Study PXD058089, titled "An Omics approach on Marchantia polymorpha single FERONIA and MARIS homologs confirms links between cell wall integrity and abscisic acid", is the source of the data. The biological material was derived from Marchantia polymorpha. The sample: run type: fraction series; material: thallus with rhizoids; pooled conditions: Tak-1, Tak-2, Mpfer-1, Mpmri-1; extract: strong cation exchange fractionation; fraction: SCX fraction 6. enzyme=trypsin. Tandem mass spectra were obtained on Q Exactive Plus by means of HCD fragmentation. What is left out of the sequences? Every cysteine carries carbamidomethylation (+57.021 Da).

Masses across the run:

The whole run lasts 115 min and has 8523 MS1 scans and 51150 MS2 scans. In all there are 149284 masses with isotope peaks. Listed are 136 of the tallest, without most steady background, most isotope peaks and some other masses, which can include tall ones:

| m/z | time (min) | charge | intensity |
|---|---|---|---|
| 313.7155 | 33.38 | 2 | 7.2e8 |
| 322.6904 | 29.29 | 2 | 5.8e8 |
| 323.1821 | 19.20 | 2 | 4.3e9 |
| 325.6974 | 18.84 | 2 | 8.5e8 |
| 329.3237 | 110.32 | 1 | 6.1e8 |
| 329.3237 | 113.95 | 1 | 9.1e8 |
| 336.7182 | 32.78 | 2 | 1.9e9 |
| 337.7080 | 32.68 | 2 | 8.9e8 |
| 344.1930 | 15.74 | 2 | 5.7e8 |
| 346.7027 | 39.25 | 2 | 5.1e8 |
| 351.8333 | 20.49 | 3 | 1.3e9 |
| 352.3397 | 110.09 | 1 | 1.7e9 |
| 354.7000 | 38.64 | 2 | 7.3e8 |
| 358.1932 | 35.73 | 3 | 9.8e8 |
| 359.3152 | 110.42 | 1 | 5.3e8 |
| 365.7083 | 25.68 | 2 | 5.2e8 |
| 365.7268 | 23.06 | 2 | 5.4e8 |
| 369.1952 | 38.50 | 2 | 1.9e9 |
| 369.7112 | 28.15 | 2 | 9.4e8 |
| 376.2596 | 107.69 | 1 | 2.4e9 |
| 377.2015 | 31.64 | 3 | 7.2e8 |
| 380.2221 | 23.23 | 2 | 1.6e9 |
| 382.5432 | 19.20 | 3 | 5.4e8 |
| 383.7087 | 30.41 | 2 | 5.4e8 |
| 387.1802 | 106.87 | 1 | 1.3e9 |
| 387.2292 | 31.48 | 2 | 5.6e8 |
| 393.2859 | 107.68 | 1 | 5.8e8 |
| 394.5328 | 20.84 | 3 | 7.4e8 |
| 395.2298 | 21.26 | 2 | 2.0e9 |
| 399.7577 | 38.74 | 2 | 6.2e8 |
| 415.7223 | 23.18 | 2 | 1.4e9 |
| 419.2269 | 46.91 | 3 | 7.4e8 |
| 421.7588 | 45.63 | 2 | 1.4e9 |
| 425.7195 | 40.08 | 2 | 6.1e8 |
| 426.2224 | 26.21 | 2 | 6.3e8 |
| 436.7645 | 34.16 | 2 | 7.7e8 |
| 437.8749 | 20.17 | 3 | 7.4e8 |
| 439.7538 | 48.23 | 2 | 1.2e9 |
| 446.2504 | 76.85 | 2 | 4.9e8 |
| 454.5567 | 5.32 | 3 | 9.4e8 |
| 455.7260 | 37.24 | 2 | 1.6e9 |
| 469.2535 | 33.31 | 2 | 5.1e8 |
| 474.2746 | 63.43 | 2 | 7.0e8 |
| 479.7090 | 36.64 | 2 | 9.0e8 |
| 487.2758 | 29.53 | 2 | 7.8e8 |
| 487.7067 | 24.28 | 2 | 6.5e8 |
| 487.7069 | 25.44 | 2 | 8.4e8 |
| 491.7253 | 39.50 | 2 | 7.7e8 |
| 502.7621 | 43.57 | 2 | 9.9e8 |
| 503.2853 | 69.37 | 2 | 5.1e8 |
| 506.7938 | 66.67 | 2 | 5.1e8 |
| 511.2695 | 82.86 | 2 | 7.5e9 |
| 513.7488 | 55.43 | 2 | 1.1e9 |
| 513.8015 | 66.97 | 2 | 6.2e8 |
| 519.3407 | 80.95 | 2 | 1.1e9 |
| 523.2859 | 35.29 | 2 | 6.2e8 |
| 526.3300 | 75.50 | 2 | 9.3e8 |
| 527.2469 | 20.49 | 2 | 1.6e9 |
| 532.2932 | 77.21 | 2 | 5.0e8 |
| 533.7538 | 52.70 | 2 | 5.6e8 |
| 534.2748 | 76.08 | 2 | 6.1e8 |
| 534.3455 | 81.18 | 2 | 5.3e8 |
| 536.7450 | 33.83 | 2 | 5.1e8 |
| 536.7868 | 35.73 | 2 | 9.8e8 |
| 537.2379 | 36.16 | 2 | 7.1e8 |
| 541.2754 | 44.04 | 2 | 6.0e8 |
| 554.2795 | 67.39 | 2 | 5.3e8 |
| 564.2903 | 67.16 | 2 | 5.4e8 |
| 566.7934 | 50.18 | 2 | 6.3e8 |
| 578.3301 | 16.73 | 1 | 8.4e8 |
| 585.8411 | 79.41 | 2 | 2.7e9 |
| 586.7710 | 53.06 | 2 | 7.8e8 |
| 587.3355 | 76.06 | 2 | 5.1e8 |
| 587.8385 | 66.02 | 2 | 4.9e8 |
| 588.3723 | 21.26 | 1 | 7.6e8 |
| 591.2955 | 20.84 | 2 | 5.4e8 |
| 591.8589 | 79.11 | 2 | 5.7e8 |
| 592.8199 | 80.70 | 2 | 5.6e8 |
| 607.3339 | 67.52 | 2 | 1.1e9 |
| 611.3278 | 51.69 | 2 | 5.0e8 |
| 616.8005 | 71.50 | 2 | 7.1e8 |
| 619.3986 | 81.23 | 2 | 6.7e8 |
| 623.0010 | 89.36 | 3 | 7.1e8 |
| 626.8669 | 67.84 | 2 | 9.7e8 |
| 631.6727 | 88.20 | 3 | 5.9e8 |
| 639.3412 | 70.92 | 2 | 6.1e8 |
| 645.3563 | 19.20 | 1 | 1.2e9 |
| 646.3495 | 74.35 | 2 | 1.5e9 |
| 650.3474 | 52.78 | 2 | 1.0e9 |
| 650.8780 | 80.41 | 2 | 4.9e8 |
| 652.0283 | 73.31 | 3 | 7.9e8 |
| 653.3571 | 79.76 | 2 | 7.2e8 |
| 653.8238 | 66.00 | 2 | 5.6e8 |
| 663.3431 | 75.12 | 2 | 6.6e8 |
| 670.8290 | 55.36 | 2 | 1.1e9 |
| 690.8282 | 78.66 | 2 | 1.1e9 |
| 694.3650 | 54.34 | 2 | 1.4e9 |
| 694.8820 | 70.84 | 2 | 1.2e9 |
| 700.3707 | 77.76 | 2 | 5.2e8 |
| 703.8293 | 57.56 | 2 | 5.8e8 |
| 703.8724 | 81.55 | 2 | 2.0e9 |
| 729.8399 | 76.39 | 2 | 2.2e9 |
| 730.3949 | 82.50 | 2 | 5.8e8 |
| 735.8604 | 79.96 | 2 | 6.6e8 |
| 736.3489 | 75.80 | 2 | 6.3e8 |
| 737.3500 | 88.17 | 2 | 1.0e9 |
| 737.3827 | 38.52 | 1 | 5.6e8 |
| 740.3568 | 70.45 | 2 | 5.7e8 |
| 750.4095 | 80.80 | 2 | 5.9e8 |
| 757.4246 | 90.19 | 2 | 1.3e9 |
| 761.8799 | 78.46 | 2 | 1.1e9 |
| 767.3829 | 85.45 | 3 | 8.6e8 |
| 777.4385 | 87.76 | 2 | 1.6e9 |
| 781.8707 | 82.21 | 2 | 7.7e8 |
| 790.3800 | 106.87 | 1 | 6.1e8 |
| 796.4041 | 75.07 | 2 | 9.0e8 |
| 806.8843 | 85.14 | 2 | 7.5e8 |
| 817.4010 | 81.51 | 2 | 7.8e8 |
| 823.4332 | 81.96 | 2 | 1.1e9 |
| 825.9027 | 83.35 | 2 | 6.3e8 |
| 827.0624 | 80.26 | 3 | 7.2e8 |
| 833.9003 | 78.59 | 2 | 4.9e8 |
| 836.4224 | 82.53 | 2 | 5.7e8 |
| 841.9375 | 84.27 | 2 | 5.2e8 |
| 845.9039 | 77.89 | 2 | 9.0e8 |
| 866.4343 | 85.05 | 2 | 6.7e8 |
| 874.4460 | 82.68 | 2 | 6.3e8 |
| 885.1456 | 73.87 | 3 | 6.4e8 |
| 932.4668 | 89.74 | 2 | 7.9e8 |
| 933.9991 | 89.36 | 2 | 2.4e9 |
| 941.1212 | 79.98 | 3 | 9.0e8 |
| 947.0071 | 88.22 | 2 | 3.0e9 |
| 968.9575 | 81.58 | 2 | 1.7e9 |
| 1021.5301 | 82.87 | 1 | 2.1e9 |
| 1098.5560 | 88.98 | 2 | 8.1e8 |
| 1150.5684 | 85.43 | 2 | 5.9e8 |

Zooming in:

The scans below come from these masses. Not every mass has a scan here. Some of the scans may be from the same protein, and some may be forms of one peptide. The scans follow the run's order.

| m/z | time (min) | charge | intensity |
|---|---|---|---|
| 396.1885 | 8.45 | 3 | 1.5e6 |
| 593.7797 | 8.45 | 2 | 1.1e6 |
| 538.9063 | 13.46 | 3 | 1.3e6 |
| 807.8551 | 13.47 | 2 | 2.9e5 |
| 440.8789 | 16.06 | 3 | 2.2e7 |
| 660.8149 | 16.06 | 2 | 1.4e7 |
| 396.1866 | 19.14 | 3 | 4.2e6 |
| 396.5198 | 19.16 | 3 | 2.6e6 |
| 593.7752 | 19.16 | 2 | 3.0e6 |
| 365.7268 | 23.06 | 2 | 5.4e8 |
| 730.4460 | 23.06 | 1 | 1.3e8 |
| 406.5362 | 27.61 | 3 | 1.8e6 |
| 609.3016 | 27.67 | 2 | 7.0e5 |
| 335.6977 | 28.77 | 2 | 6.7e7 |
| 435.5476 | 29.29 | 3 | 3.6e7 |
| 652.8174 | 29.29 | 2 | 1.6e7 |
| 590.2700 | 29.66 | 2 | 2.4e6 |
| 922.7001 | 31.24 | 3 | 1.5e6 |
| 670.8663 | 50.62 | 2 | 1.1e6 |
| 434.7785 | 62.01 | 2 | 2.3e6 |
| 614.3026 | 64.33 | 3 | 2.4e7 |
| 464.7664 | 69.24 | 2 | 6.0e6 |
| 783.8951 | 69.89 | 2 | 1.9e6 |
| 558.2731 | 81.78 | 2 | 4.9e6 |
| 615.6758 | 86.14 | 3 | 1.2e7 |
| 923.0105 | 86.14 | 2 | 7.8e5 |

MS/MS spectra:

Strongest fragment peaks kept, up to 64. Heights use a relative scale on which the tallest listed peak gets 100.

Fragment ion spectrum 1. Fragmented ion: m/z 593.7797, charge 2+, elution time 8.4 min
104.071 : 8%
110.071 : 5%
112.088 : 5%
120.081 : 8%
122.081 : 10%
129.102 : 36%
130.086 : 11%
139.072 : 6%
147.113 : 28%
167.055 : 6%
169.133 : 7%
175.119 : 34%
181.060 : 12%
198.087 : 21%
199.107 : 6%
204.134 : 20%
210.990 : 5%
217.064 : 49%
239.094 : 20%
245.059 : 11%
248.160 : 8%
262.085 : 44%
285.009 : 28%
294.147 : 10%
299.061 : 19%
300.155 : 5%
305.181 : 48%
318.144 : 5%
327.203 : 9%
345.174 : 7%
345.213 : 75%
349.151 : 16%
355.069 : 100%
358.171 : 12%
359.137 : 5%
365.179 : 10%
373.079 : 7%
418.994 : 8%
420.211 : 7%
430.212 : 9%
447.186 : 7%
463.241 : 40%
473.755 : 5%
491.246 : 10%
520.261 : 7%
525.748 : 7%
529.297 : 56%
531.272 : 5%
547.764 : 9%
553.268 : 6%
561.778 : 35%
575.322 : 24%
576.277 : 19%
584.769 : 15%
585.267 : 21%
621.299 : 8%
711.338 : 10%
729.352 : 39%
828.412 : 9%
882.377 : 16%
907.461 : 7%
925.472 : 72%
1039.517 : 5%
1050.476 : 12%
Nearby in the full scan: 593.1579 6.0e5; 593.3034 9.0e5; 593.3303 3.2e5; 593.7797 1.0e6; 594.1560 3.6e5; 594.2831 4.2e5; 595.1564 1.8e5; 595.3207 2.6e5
Peak identities:
147.113	y1
204.134	y2
305.181	y3
420.211	y4
491.246	y5
729.352	y7
365.179	y7++
828.412	y8
925.472	y9
463.241	y9++
1039.517	y10
520.261	y10++
262.085	b2
359.137	b3
882.377	b8
129.102	y1-H2O
130.086	y1-NH3
711.338	y7-H2O
907.461	y9-H2O
198.087	b2-CH4SO
245.059	b2-NH3
561.778	precursor-CH4SO++
584.769	precursor-H2O++
585.267	precursor-NH3++
621.299	int. PVHTAD
110.071	H immonium
Plausible peptides:
1. M[+15.9949]NPVHTADTGK: 99%
Protein: protein-serine/threonine phosphatase (AXG93_1054s1280, A0A176WP33)

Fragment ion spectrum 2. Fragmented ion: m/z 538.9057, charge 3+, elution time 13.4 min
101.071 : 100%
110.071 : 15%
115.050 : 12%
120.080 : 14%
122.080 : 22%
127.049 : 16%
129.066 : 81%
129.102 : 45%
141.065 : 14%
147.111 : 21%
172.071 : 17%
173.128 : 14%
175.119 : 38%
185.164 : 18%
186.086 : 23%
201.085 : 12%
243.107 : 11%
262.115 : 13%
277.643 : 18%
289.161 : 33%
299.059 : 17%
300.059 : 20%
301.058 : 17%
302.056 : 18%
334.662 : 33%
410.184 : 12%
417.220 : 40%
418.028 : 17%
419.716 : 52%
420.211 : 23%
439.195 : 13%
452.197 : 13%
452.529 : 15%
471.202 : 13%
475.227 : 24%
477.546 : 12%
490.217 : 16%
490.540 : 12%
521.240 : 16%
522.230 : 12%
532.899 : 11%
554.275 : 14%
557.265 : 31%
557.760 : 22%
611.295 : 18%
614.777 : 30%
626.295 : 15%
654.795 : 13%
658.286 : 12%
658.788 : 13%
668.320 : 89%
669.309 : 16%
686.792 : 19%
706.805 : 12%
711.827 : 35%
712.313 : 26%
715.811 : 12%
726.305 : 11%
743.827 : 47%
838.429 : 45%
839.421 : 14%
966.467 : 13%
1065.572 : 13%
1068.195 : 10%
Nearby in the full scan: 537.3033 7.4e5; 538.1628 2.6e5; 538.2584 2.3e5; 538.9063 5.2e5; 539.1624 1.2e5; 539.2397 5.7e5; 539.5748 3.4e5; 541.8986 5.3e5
Peak identities:
175.119	y1
289.161	y3
417.220	y4
554.275	y5
277.643	y5++
611.295	y6
668.320	y7
334.662	y7++
838.429	y9
419.716	y9++
557.265	y11++
614.777	y12++
658.286	y13++
686.792	y14++
743.827	y16++
129.066	b2
186.086	b3
243.107	b4
475.227	y10-NH3++
626.295	y13-CH4SO++
706.805	y15-NH3++
711.827	y16-CH4SO++
101.071	a2
532.899	precursor-H2O+++
115.050	int. GG
172.071	int. GGG
110.071	H immonium
658.788	y13++ 13C
Plausible peptides:
1. GAGGGSDM[+15.9949]QGLGGHQGGR: 99%
Protein: SS18 N-terminal domain-containing protein (AXG93_4118s1100, A0A176W0V8)

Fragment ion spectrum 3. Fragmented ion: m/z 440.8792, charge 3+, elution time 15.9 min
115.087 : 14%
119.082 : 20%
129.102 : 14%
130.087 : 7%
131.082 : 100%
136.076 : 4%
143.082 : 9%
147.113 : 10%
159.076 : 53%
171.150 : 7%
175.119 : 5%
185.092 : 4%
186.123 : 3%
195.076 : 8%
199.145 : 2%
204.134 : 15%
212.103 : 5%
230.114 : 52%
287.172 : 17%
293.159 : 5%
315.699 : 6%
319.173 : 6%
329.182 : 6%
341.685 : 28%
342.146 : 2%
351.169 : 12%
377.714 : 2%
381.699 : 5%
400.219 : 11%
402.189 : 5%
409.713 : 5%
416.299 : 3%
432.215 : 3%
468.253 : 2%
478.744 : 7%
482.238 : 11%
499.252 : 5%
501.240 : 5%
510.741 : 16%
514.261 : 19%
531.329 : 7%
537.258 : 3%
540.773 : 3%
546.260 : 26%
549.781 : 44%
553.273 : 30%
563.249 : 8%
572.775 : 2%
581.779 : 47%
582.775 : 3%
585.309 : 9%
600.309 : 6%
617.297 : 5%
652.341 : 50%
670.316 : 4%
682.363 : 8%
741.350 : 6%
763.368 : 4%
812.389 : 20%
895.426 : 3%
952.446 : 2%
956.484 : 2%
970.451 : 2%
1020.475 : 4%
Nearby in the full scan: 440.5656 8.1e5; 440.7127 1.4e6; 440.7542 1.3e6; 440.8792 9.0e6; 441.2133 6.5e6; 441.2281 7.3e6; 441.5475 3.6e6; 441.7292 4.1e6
Peak identities:
147.113	y1
204.134	y2
351.169	y3
563.249	y5
409.713	y7++
1020.475	y9
510.741	y9++
546.260	y10++
581.779	y11++
617.297	y12++
159.076	b2
230.114	b3
970.451	b10
129.102	y1-H2O
130.087	y1-NH3
186.123	y2-H2O
287.172	y3-CH4SO
499.252	y5-CH4SO
377.714	y7-CH4SO++
956.484	y9-CH4SO
478.744	y9-CH4SO++
514.261	y10-CH4SO++
537.258	y10-H2O++
549.781	y11-CH4SO++
572.775	y11-H2O++
212.103	b3-H2O
741.350	b8-NH3
952.446	b10-H2O
131.082	a2
115.087	int. AA-CO
143.082	int. AA
468.253	int. DRVP
Plausible peptides:
1. SAAASDRVPDM[+15.9949]GK: 99%
Protein: plastoquinol--plastocyanin reductase (AXG93_3384s1660, A0A176WH77)

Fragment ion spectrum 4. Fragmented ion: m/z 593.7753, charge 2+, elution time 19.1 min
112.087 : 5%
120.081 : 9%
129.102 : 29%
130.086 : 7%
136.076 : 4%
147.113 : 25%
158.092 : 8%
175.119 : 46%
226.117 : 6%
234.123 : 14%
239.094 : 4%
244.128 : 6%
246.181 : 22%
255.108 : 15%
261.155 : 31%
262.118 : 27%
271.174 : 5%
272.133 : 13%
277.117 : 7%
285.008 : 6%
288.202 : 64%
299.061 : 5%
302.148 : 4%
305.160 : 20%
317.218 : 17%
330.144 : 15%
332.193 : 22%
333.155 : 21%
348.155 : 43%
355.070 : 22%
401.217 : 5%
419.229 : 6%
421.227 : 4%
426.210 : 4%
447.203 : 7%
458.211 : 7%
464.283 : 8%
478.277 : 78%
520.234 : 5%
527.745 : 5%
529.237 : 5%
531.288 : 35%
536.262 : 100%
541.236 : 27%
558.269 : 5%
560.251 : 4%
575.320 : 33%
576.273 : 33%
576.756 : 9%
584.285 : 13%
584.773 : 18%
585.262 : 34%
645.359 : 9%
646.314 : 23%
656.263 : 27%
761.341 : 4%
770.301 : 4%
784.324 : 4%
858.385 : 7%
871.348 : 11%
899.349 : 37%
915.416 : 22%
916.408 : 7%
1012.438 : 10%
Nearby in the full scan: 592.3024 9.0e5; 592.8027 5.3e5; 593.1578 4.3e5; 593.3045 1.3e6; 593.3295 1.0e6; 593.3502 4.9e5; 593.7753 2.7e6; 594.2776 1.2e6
Peak identities:
175.119	y1
288.202	y2
531.288	y4
646.314	y5
761.341	y6
915.416	y8
458.211	y8++
536.262	y9++
272.133	b2
426.210	b4
541.236	b5
656.263	b6
770.301	b7
899.349	b8
1012.438	b9
158.092	y1-NH3
271.174	y2-NH3
527.745	y9-NH3++
255.108	b2-NH3
262.118	b5-H2O++
871.348	a8
584.773	precursor-H2O++
585.262	precursor-NH3++
112.087	R-NH3 immonium
Plausible peptides:
1. DRGPDDNELR: 99%
Protein: Uncharacterized protein (Mp_1g10640, A0AAF6ANQ4)

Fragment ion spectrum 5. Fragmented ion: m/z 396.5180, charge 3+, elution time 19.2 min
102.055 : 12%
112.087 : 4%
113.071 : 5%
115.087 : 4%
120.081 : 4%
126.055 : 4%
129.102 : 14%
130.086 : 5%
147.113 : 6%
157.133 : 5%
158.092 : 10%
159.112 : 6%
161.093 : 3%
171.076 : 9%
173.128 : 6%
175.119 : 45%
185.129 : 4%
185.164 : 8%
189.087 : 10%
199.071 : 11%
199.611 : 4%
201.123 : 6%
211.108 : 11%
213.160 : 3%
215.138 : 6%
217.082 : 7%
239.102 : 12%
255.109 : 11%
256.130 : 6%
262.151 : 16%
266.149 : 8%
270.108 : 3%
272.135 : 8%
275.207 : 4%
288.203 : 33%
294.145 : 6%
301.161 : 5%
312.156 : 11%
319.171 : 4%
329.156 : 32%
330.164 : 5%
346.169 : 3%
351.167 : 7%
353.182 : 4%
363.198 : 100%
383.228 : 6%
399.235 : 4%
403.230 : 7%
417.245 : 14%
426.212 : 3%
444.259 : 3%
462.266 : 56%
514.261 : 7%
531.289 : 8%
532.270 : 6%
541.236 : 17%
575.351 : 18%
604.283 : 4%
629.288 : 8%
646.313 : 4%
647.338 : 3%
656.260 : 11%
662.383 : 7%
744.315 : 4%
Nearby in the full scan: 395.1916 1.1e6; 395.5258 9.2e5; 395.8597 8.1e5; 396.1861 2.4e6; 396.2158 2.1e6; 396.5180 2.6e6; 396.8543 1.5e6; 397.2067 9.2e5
Peak identities:
175.119	y1
288.203	y2
417.245	y3
531.289	y4
266.149	y4++
646.313	y5
272.135	b2
329.156	b3
426.212	b4
541.236	b5
656.260	b6
158.092	y1-NH3
399.235	y3-H2O
514.261	y4-NH3
629.288	y5-NH3
744.315	y6-NH3
255.109	b2-NH3
301.161	a3
270.108	int. GPD
102.055	E immonium
112.087	R-NH3 immonium
Plausible peptides:
1. DRGPDDNELR selected as M+1: 90%
Protein: Uncharacterized protein (Mp_1g10640, A0AAF6ANQ4)

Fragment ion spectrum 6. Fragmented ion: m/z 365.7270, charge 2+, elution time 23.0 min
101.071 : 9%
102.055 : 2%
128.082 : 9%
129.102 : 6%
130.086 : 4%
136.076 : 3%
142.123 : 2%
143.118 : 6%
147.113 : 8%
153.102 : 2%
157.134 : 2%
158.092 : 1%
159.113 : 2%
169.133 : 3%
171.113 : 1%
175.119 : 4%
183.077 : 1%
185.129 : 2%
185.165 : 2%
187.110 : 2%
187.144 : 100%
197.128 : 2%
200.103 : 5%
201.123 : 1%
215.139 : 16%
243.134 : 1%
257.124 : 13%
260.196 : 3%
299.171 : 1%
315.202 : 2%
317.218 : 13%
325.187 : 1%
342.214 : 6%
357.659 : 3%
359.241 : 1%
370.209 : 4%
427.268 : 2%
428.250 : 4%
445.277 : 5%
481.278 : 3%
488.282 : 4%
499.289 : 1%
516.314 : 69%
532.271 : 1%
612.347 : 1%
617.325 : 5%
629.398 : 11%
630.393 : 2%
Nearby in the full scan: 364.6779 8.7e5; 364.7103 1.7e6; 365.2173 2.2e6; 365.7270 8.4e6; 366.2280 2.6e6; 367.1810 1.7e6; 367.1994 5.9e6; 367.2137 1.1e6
Peak identities:
147.113	y1
260.196	y2
317.218	y3
445.277	y4
516.314	y5
629.398	y6
315.202	y6++
215.139	b2
129.102	y1-H2O
130.086	y1-NH3
427.268	y4-H2O
428.250	y4-NH3
499.289	y5-NH3
197.128	b2-H2O
187.144	a2
143.118	int. GL-CO
157.134	int. LA-CO
171.113	int. GL
185.129	int. LA
200.103	int. AQ
257.124	int. AQG
299.171	int. QGL
370.209	int. LAQG
101.071	Q immonium
Plausible peptides:
1. TLAQGLK: 99%
Protein: plastoquinol--plastocyanin reductase (AXG93_3384s1660, A0A176WH77)

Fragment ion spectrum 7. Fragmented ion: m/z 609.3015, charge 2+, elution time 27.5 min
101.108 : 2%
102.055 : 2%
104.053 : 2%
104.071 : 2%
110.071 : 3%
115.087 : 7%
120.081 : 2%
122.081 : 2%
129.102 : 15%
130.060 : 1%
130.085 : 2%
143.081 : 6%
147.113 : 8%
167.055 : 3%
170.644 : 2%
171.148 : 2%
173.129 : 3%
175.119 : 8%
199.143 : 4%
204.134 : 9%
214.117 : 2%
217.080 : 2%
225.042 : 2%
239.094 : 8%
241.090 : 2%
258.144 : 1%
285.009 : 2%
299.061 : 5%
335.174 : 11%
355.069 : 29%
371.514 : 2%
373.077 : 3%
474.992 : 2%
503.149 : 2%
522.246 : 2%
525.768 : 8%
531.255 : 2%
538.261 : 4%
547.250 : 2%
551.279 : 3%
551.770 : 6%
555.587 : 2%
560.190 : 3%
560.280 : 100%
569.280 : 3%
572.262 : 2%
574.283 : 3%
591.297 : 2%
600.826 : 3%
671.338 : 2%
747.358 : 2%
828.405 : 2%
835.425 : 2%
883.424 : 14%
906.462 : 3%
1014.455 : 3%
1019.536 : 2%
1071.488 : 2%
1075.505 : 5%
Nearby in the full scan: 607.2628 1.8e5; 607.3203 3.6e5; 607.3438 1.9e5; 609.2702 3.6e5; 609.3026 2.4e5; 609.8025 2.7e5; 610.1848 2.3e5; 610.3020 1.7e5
Peak identities:
147.113	y1
204.134	y2
335.174	y3
547.250	y5
1075.505	y10
538.261	y10++
143.081	b2
214.117	b3
671.338	b7
883.424	b9
1014.455	b10
1071.488	b11
129.102	y1-H2O
130.085	y1-NH3
115.087	a2
101.108	K immonium
104.053	M immonium
Plausible peptides:
1. AAASDRVPDMGK: 99%
Protein: plastoquinol--plastocyanin reductase (AXG93_3384s1660, A0A176WH77)

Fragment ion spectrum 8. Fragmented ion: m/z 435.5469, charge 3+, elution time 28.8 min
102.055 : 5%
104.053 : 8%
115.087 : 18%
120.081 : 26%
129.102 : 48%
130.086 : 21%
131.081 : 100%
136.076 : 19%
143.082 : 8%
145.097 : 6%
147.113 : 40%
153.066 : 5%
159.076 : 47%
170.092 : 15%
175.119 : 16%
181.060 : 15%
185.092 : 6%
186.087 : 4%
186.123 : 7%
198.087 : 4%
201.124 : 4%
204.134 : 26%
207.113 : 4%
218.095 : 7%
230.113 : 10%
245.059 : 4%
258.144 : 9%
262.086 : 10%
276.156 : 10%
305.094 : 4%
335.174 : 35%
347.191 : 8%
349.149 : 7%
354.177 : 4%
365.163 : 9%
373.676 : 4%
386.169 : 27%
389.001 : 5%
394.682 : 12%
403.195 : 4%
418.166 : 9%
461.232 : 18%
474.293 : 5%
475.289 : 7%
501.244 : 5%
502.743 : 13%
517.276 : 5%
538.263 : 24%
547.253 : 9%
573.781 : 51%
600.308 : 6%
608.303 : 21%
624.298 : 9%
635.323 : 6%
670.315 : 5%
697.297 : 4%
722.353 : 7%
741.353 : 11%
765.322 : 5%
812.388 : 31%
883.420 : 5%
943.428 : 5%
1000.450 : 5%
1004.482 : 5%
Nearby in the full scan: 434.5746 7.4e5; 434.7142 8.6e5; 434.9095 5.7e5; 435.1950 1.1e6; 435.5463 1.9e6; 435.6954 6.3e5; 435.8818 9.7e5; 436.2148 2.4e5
Against scan 3, this peptide measures about 16.00 Da lighter. Shared peaks include scan 3's b2, b3, y1 and y2. Moved by the same mass, divided by the ion's charge: that scan's y3 to 335.174, y5 to 547.253, y9 to 1004.482, y9++ to 502.743, y10++ to 538.263.
Peak identities:
147.113	y1
204.134	y2
335.174	y3
547.253	y5
1004.482	y9
502.743	y9++
538.263	y10++
573.781	y11++
159.076	b2
230.113	b3
129.102	y1-H2O
130.086	y1-NH3
186.123	y2-H2O
741.353	b8-NH3
131.081	a2
115.087	int. AA-CO
143.082	int. AA
104.053	M immonium
Plausible peptides:
1. SAAASDRVPDMGK: 99%
Protein: plastoquinol--plastocyanin reductase (AXG93_3384s1660, A0A176WH77)

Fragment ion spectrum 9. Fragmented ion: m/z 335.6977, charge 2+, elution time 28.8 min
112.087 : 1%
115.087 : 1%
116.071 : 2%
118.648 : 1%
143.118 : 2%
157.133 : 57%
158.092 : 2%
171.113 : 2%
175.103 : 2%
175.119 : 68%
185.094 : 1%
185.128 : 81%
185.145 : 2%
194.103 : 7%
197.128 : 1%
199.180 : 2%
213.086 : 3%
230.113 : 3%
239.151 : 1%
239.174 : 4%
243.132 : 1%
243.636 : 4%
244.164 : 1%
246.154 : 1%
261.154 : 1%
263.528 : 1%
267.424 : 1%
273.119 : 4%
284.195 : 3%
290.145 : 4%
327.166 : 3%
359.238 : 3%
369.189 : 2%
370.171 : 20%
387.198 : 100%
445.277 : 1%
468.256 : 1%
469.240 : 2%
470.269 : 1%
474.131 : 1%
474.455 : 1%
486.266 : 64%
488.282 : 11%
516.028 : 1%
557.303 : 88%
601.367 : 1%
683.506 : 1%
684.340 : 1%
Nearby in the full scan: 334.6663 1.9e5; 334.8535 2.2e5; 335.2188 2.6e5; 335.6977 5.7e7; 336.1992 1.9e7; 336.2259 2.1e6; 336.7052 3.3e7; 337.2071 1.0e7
Peak identities: none
Plausible peptides: none found

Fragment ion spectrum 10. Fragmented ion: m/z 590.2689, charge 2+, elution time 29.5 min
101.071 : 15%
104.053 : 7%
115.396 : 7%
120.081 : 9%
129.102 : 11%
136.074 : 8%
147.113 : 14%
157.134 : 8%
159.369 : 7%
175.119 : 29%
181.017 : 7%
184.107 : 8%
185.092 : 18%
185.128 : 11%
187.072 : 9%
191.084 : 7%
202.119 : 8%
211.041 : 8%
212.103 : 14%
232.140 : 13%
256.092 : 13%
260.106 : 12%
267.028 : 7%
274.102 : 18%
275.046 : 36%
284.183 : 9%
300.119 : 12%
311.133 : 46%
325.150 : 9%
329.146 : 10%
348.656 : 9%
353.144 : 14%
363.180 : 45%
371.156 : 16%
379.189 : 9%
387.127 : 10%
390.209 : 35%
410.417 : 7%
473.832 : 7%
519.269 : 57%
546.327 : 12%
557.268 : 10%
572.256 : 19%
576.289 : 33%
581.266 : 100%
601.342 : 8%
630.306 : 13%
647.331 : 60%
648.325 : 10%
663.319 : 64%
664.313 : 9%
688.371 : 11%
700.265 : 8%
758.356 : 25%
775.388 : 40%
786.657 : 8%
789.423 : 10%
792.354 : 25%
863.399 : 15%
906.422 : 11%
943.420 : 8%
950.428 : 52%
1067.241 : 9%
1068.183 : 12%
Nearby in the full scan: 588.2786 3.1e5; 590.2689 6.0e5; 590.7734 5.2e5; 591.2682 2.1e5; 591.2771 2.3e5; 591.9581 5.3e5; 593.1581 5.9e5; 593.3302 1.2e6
Peak identities:
175.119	y1
363.180	y3
519.269	y5
647.331	y6
775.388	y7
906.422	y8
187.072	b2
274.102	b3
630.306	y6-NH3
758.356	y7-NH3
256.092	b3-H2O
387.127	b4-H2O
700.265	b7-H2O
581.266	precursor-H2O++
101.071	Q immonium
104.053	M immonium
Plausible peptides:
1. EGSMQQGVGMR: 99%
Protein: SS18 N-terminal domain-containing protein (AXG93_4118s1100, A0A176W0V8)

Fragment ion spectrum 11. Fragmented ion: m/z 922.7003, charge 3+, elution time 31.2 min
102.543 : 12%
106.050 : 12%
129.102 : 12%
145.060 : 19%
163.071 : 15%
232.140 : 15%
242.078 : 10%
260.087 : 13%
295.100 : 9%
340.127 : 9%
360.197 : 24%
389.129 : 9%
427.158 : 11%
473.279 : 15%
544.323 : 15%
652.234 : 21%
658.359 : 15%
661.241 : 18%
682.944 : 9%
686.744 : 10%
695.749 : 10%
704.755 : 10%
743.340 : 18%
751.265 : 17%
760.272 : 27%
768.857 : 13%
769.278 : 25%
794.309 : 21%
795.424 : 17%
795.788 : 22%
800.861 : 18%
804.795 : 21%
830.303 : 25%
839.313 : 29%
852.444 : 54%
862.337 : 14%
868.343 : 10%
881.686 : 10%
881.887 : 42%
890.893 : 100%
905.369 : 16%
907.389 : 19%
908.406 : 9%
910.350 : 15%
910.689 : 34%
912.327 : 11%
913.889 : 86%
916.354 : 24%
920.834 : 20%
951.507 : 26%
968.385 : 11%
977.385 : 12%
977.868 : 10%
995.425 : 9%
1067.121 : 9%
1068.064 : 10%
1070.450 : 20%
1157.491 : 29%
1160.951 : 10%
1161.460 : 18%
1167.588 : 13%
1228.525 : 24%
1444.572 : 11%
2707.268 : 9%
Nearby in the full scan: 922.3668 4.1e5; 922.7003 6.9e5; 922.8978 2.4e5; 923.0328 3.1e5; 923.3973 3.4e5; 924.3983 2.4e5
Peak identities:
106.050	y1
163.071	y2
794.309	y8
907.389	y9
1070.450	y10
1157.491	y11
1228.525	y12
1160.951	y24++
977.385	b11
661.241	b15++
704.755	b16++
769.278	b17++
804.795	b18++
145.060	y2-H2O
260.087	y3-H2O
389.129	y4-H2O
340.127	b4-H2O
427.158	b5-H2O
652.234	b15-H2O++
695.749	b16-H2O++
760.272	b17-H2O++
795.788	b18-H2O++
839.313	b19-H2O++
920.834	b20-H2O++
977.868	b21-NH3++
916.354	precursor-H2O+++
1161.460	y24++ 13C
Plausible peptides:
1. EGGNSGSGHGHGGDDSEASYLKGSDEDGS selected as M+1: 90%
Protein: SS18 N-terminal domain-containing protein (AXG93_4118s1100, A0A176W0V8)

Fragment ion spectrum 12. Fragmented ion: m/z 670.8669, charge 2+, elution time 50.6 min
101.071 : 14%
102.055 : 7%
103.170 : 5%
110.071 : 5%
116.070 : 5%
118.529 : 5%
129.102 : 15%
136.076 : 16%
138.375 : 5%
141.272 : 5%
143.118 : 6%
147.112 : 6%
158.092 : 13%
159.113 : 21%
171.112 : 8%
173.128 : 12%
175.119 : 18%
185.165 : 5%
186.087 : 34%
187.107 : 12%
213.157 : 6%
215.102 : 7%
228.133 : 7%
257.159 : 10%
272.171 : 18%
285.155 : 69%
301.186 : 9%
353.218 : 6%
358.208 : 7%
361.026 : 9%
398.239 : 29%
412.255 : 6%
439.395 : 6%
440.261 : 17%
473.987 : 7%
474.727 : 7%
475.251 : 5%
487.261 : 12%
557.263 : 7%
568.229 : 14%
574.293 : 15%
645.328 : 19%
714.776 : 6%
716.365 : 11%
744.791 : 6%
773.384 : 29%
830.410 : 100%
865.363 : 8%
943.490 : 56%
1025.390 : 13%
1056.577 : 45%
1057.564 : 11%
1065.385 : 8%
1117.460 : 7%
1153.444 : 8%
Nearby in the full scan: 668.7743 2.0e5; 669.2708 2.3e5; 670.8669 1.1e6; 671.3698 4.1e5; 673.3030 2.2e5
Peak identities:
175.119	y1
487.261	y4
574.293	y5
645.328	y6
716.365	y7
773.384	y8
830.410	y9
943.490	y10
1056.577	y11
186.087	b2
285.155	b3
398.239	b4
557.263	y5-NH3
158.092	a2
257.159	a3
143.118	int. AV-CO
171.112	int. AV
185.165	int. VL-CO
213.157	int. VL
228.133	int. LGG
Plausible peptides:
1. NAVLLGGAASPNTR: 99%
Protein: Anaphase-promoting complex subunit 1 (AXG93_402s1470, A0A176WCT0)

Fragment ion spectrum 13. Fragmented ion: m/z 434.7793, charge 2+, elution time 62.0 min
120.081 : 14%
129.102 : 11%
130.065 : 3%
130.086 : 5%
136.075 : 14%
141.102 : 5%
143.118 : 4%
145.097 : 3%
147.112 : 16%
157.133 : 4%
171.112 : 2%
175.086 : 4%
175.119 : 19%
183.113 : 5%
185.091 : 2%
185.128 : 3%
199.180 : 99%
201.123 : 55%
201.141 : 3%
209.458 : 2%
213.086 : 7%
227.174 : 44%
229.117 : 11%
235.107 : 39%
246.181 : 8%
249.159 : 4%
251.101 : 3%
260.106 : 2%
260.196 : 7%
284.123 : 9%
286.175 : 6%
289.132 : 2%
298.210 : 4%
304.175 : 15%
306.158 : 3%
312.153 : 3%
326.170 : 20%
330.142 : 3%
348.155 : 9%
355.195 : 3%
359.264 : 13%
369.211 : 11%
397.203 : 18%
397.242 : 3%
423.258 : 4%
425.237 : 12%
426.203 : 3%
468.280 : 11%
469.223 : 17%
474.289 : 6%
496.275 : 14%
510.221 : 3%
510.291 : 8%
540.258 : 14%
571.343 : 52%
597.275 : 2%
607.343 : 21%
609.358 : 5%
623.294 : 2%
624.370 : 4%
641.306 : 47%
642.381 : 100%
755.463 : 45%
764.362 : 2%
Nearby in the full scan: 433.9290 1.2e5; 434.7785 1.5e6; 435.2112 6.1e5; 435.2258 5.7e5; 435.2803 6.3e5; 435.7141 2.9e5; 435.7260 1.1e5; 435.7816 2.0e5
Peak identities:
147.112	y1
246.181	y2
359.264	y3
474.289	y4
571.343	y5
286.175	y5++
642.381	y6
755.463	y7
227.174	b2
298.210	b3
510.291	b5
129.102	y1-H2O
130.086	y1-NH3
624.370	y6-H2O
199.180	a2
157.133	int. LA-CO
185.091	int. PD-CO
185.128	int. LA
201.123	int. DL-CO
213.086	int. PD
229.117	int. DL
284.123	int. APD
326.170	int. PDL
425.237	int. PDLV
Plausible peptides:
1. ILAPDLVK: 99%
Protein: Anaphase-promoting complex subunit 1 (AXG93_402s1470, A0A176WCT0)

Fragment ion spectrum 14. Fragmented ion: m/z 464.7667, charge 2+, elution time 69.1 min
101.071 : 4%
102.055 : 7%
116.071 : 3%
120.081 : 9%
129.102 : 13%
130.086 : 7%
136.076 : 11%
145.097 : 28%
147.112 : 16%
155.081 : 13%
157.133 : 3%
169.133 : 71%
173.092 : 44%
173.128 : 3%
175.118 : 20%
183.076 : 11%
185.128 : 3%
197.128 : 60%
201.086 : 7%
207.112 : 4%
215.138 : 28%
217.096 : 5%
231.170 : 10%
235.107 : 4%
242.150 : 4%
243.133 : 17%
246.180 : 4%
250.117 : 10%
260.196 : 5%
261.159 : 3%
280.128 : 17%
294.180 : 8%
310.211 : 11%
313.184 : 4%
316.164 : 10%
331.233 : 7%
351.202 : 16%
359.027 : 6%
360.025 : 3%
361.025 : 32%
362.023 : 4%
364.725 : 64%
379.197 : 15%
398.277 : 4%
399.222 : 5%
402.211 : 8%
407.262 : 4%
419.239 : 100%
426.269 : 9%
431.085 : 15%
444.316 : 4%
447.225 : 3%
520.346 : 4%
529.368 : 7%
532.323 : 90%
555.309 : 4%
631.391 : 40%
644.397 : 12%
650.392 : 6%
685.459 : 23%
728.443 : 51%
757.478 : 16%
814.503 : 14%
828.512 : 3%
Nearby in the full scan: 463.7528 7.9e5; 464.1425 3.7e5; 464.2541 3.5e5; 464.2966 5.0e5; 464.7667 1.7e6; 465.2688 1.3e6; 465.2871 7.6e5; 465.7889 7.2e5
Peak identities:
175.118	y1
419.239	y3
532.323	y4
631.391	y5
728.443	y6
364.725	y6++
201.086	b2
402.211	y3-NH3
183.076	b2-H2O
280.128	b3-H2O
379.197	b4-H2O
102.055	a1
173.092	a2
169.133	int. PV-CO
197.128	int. PV
310.211	int. PVL
407.262	int. PVLP
120.081	F immonium
Plausible peptides:
1. EAPVLPFR: 99%
Protein: 2-C-methyl-D-erythritol 2,4-cyclodiphosphate synthase (AXG93_4019s1140, A0A176WMG4)

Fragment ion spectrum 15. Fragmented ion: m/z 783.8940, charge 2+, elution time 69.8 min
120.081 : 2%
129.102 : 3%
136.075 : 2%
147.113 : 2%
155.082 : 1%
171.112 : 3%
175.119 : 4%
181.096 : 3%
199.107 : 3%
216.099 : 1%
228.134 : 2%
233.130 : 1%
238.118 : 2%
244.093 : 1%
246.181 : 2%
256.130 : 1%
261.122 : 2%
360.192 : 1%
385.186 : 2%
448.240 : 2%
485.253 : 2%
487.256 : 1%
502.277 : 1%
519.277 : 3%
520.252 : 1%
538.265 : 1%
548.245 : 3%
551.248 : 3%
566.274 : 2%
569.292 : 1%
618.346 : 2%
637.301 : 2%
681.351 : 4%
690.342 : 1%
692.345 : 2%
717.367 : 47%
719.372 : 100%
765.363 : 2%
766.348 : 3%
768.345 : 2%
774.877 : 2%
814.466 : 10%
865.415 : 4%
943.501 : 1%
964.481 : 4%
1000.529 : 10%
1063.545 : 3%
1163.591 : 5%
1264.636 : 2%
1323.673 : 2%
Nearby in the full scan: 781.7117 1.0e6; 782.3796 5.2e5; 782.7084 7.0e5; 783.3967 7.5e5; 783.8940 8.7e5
Peak identities: none
Plausible peptides: unassigned

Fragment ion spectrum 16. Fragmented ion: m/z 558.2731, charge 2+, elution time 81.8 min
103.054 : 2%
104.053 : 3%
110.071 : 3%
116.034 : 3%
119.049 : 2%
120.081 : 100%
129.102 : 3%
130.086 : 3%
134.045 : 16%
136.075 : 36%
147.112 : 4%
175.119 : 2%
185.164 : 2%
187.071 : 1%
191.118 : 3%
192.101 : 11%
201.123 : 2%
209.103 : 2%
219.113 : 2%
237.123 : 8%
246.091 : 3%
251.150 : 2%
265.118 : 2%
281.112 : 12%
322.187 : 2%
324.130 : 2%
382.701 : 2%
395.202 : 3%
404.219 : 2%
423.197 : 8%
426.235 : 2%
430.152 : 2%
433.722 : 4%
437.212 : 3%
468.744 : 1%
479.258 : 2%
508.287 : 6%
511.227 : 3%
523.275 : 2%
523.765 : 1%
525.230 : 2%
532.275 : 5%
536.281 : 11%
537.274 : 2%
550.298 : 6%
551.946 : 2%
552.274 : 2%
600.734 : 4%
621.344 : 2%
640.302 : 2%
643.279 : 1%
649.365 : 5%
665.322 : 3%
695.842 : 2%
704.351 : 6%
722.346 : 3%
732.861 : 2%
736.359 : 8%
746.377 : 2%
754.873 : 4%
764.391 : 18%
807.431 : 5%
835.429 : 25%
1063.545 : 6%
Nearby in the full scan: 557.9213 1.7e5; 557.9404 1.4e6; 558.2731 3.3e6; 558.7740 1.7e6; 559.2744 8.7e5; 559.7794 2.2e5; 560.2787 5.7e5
Peak identities:
134.045	y1
281.112	y2
423.197	b4
536.281	b5
649.365	b6
764.391	b7
382.701	b7++
835.429	b8
116.034	y1-H2O
746.377	b7-H2O
395.202	a4
508.287	a5
807.431	a8
187.071	int. DA
191.118	int. AF-CO
209.103	int. AH
219.113	int. AF
251.150	int. HL
322.187	int. AHL
324.130	int. DAH
437.212	int. DAHL
479.258	int. HLLD
110.071	H immonium
120.081	F immonium
Plausible peptides:
1. VDAHLLDAFD: 99%
Protein: Uncharacterized protein (AXG93_2543s1080, A0A176VKR0)

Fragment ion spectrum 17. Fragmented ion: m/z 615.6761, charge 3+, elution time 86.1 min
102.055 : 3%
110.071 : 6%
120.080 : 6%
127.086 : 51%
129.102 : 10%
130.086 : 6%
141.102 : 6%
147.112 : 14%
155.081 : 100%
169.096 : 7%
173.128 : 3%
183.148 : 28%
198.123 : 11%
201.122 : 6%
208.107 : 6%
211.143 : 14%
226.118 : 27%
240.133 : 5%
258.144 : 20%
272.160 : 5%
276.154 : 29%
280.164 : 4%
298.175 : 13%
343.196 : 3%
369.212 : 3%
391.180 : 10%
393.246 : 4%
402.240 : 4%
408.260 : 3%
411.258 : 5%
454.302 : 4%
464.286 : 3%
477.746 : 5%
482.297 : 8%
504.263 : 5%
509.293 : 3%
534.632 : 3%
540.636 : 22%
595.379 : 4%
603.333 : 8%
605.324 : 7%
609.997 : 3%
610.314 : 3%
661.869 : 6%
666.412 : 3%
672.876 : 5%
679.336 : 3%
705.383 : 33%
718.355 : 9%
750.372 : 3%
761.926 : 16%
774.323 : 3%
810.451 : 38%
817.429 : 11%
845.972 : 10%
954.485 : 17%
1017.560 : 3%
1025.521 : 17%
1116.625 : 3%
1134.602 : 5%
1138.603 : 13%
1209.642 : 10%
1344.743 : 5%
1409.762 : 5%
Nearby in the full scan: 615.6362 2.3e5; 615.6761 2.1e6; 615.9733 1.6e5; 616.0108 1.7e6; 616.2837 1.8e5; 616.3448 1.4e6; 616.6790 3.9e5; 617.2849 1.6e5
Peak identities:
147.112	y1
276.154	y2
391.180	y3
504.263	y4
603.333	y5
718.355	y6
817.429	y7
954.485	y8
477.746	y8++
1025.521	y9
1138.603	y10
1209.642	y11
605.324	y11++
661.869	y12++
1409.762	y13
705.383	y13++
761.926	y14++
810.451	y15++
540.636	y15+++
845.972	y16++
155.081	b2
226.118	b3
129.102	y1-H2O
130.086	y1-NH3
258.144	y2-H2O
208.107	b3-H2O
127.086	a2
198.123	a3
609.997	precursor-NH3+++
141.102	int. PA-CO
169.096	int. PA
173.128	int. LS-CO
183.148	int. PL-CO
201.122	int. LS
211.143	int. PL
272.160	int. SLA
280.164	int. PLS-H2O
298.175	int. PLS
369.212	int. APLS
411.258	int. PLSL
482.297	int. PLSLA
595.379	int. PLSLAL
102.055	E immonium
110.071	H immonium
Plausible peptides:
1. GPAPLSLALAHVDVIDEK: 99%
Protein: plastoquinol--plastocyanin reductase (AXG93_3384s1660, A0A176WH77)

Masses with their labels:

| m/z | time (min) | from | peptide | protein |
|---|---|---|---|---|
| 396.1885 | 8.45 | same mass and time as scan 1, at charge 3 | M[+15.9949]NPVHTADTGK | protein-serine/threonine phosphatase (A0A176WP33) |
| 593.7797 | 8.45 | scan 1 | M[+15.9949]NPVHTADTGK | protein-serine/threonine phosphatase (A0A176WP33) |
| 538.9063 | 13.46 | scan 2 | GAGGGSDM[+15.9949]QGLGGHQGGR | SS18 N-terminal domain-containing protein (A0A176W0V8) |
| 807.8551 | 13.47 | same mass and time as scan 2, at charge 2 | GAGGGSDM[+15.9949]QGLGGHQGGR | SS18 N-terminal domain-containing protein (A0A176W0V8) |
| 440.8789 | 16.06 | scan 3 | SAAASDRVPDM[+15.9949]GK | plastoquinol--plastocyanin reductase (A0A176WH77) |
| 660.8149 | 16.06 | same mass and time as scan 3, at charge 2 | SAAASDRVPDM[+15.9949]GK | plastoquinol--plastocyanin reductase (A0A176WH77) |
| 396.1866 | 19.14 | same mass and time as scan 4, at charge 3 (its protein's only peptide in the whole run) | DRGPDDNELR | Uncharacterized protein (A0AAF6ANQ4) (rests on one peptide) |
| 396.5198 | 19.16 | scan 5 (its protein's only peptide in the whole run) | DRGPDDNELR selected as M+1 | Uncharacterized protein (A0AAF6ANQ4) (rests on one peptide) |
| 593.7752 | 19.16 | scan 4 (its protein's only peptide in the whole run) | DRGPDDNELR | Uncharacterized protein (A0AAF6ANQ4) (rests on one peptide) |
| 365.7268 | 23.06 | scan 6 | TLAQGLK | plastoquinol--plastocyanin reductase (A0A176WH77) |
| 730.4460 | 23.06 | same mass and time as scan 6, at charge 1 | TLAQGLK | plastoquinol--plastocyanin reductase (A0A176WH77) |
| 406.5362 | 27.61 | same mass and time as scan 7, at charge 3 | AAASDRVPDMGK | plastoquinol--plastocyanin reductase (A0A176WH77) |
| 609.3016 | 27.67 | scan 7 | AAASDRVPDMGK | plastoquinol--plastocyanin reductase (A0A176WH77) |
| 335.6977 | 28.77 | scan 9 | unknown | - |
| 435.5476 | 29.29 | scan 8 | SAAASDRVPDMGK | plastoquinol--plastocyanin reductase (A0A176WH77) |
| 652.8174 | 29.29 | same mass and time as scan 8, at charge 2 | SAAASDRVPDMGK | plastoquinol--plastocyanin reductase (A0A176WH77) |
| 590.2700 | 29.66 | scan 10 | EGSMQQGVGMR | SS18 N-terminal domain-containing protein (A0A176W0V8) |
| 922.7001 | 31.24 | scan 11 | EGGNSGSGHGHGGDDSEASYLKGSDEDGS selected as M+1 | SS18 N-terminal domain-containing protein (A0A176W0V8) |
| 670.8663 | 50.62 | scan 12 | NAVLLGGAASPNTR | Anaphase-promoting complex subunit 1 (A0A176WCT0) |
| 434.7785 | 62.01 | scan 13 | ILAPDLVK | Anaphase-promoting complex subunit 1 (A0A176WCT0) |
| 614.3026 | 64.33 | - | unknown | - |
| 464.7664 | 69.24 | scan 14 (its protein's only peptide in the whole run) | EAPVLPFR | 2-C-methyl-D-erythritol 2,4-cyclodiphosphate synthase (A0A176WMG4) (rests on one peptide) |
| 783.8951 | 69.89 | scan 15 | unknown | - |
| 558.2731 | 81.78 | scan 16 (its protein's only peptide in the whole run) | VDAHLLDAFD | Uncharacterized protein (A0A176VKR0) (rests on one peptide) |
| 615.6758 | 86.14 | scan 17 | GPAPLSLALAHVDVIDEK | plastoquinol--plastocyanin reductase (A0A176WH77) |
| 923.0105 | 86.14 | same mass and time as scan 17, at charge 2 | GPAPLSLALAHVDVIDEK | plastoquinol--plastocyanin reductase (A0A176WH77) |

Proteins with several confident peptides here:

- Scans 2, 10 and 11: 3 peptides of SS18 N-terminal domain-containing protein (AXG93_4118s1100, A0A176W0V8). These scans cover residues 178-235 of its 235 residues.
- Scans 3, 6, 7, 8 and 17: 4 peptides of plastoquinol--plastocyanin reductase (AXG93_3384s1660, A0A176WH77). These scans cover residues 52-64, 128-134 and 191-208 of its 254 residues.
- Scans 12 and 13: 2 peptides of Anaphase-promoting complex subunit 1 (AXG93_402s1470, A0A176WCT0). These scans cover residues 1441-1454 and 1900-1907 of its 2009 residues.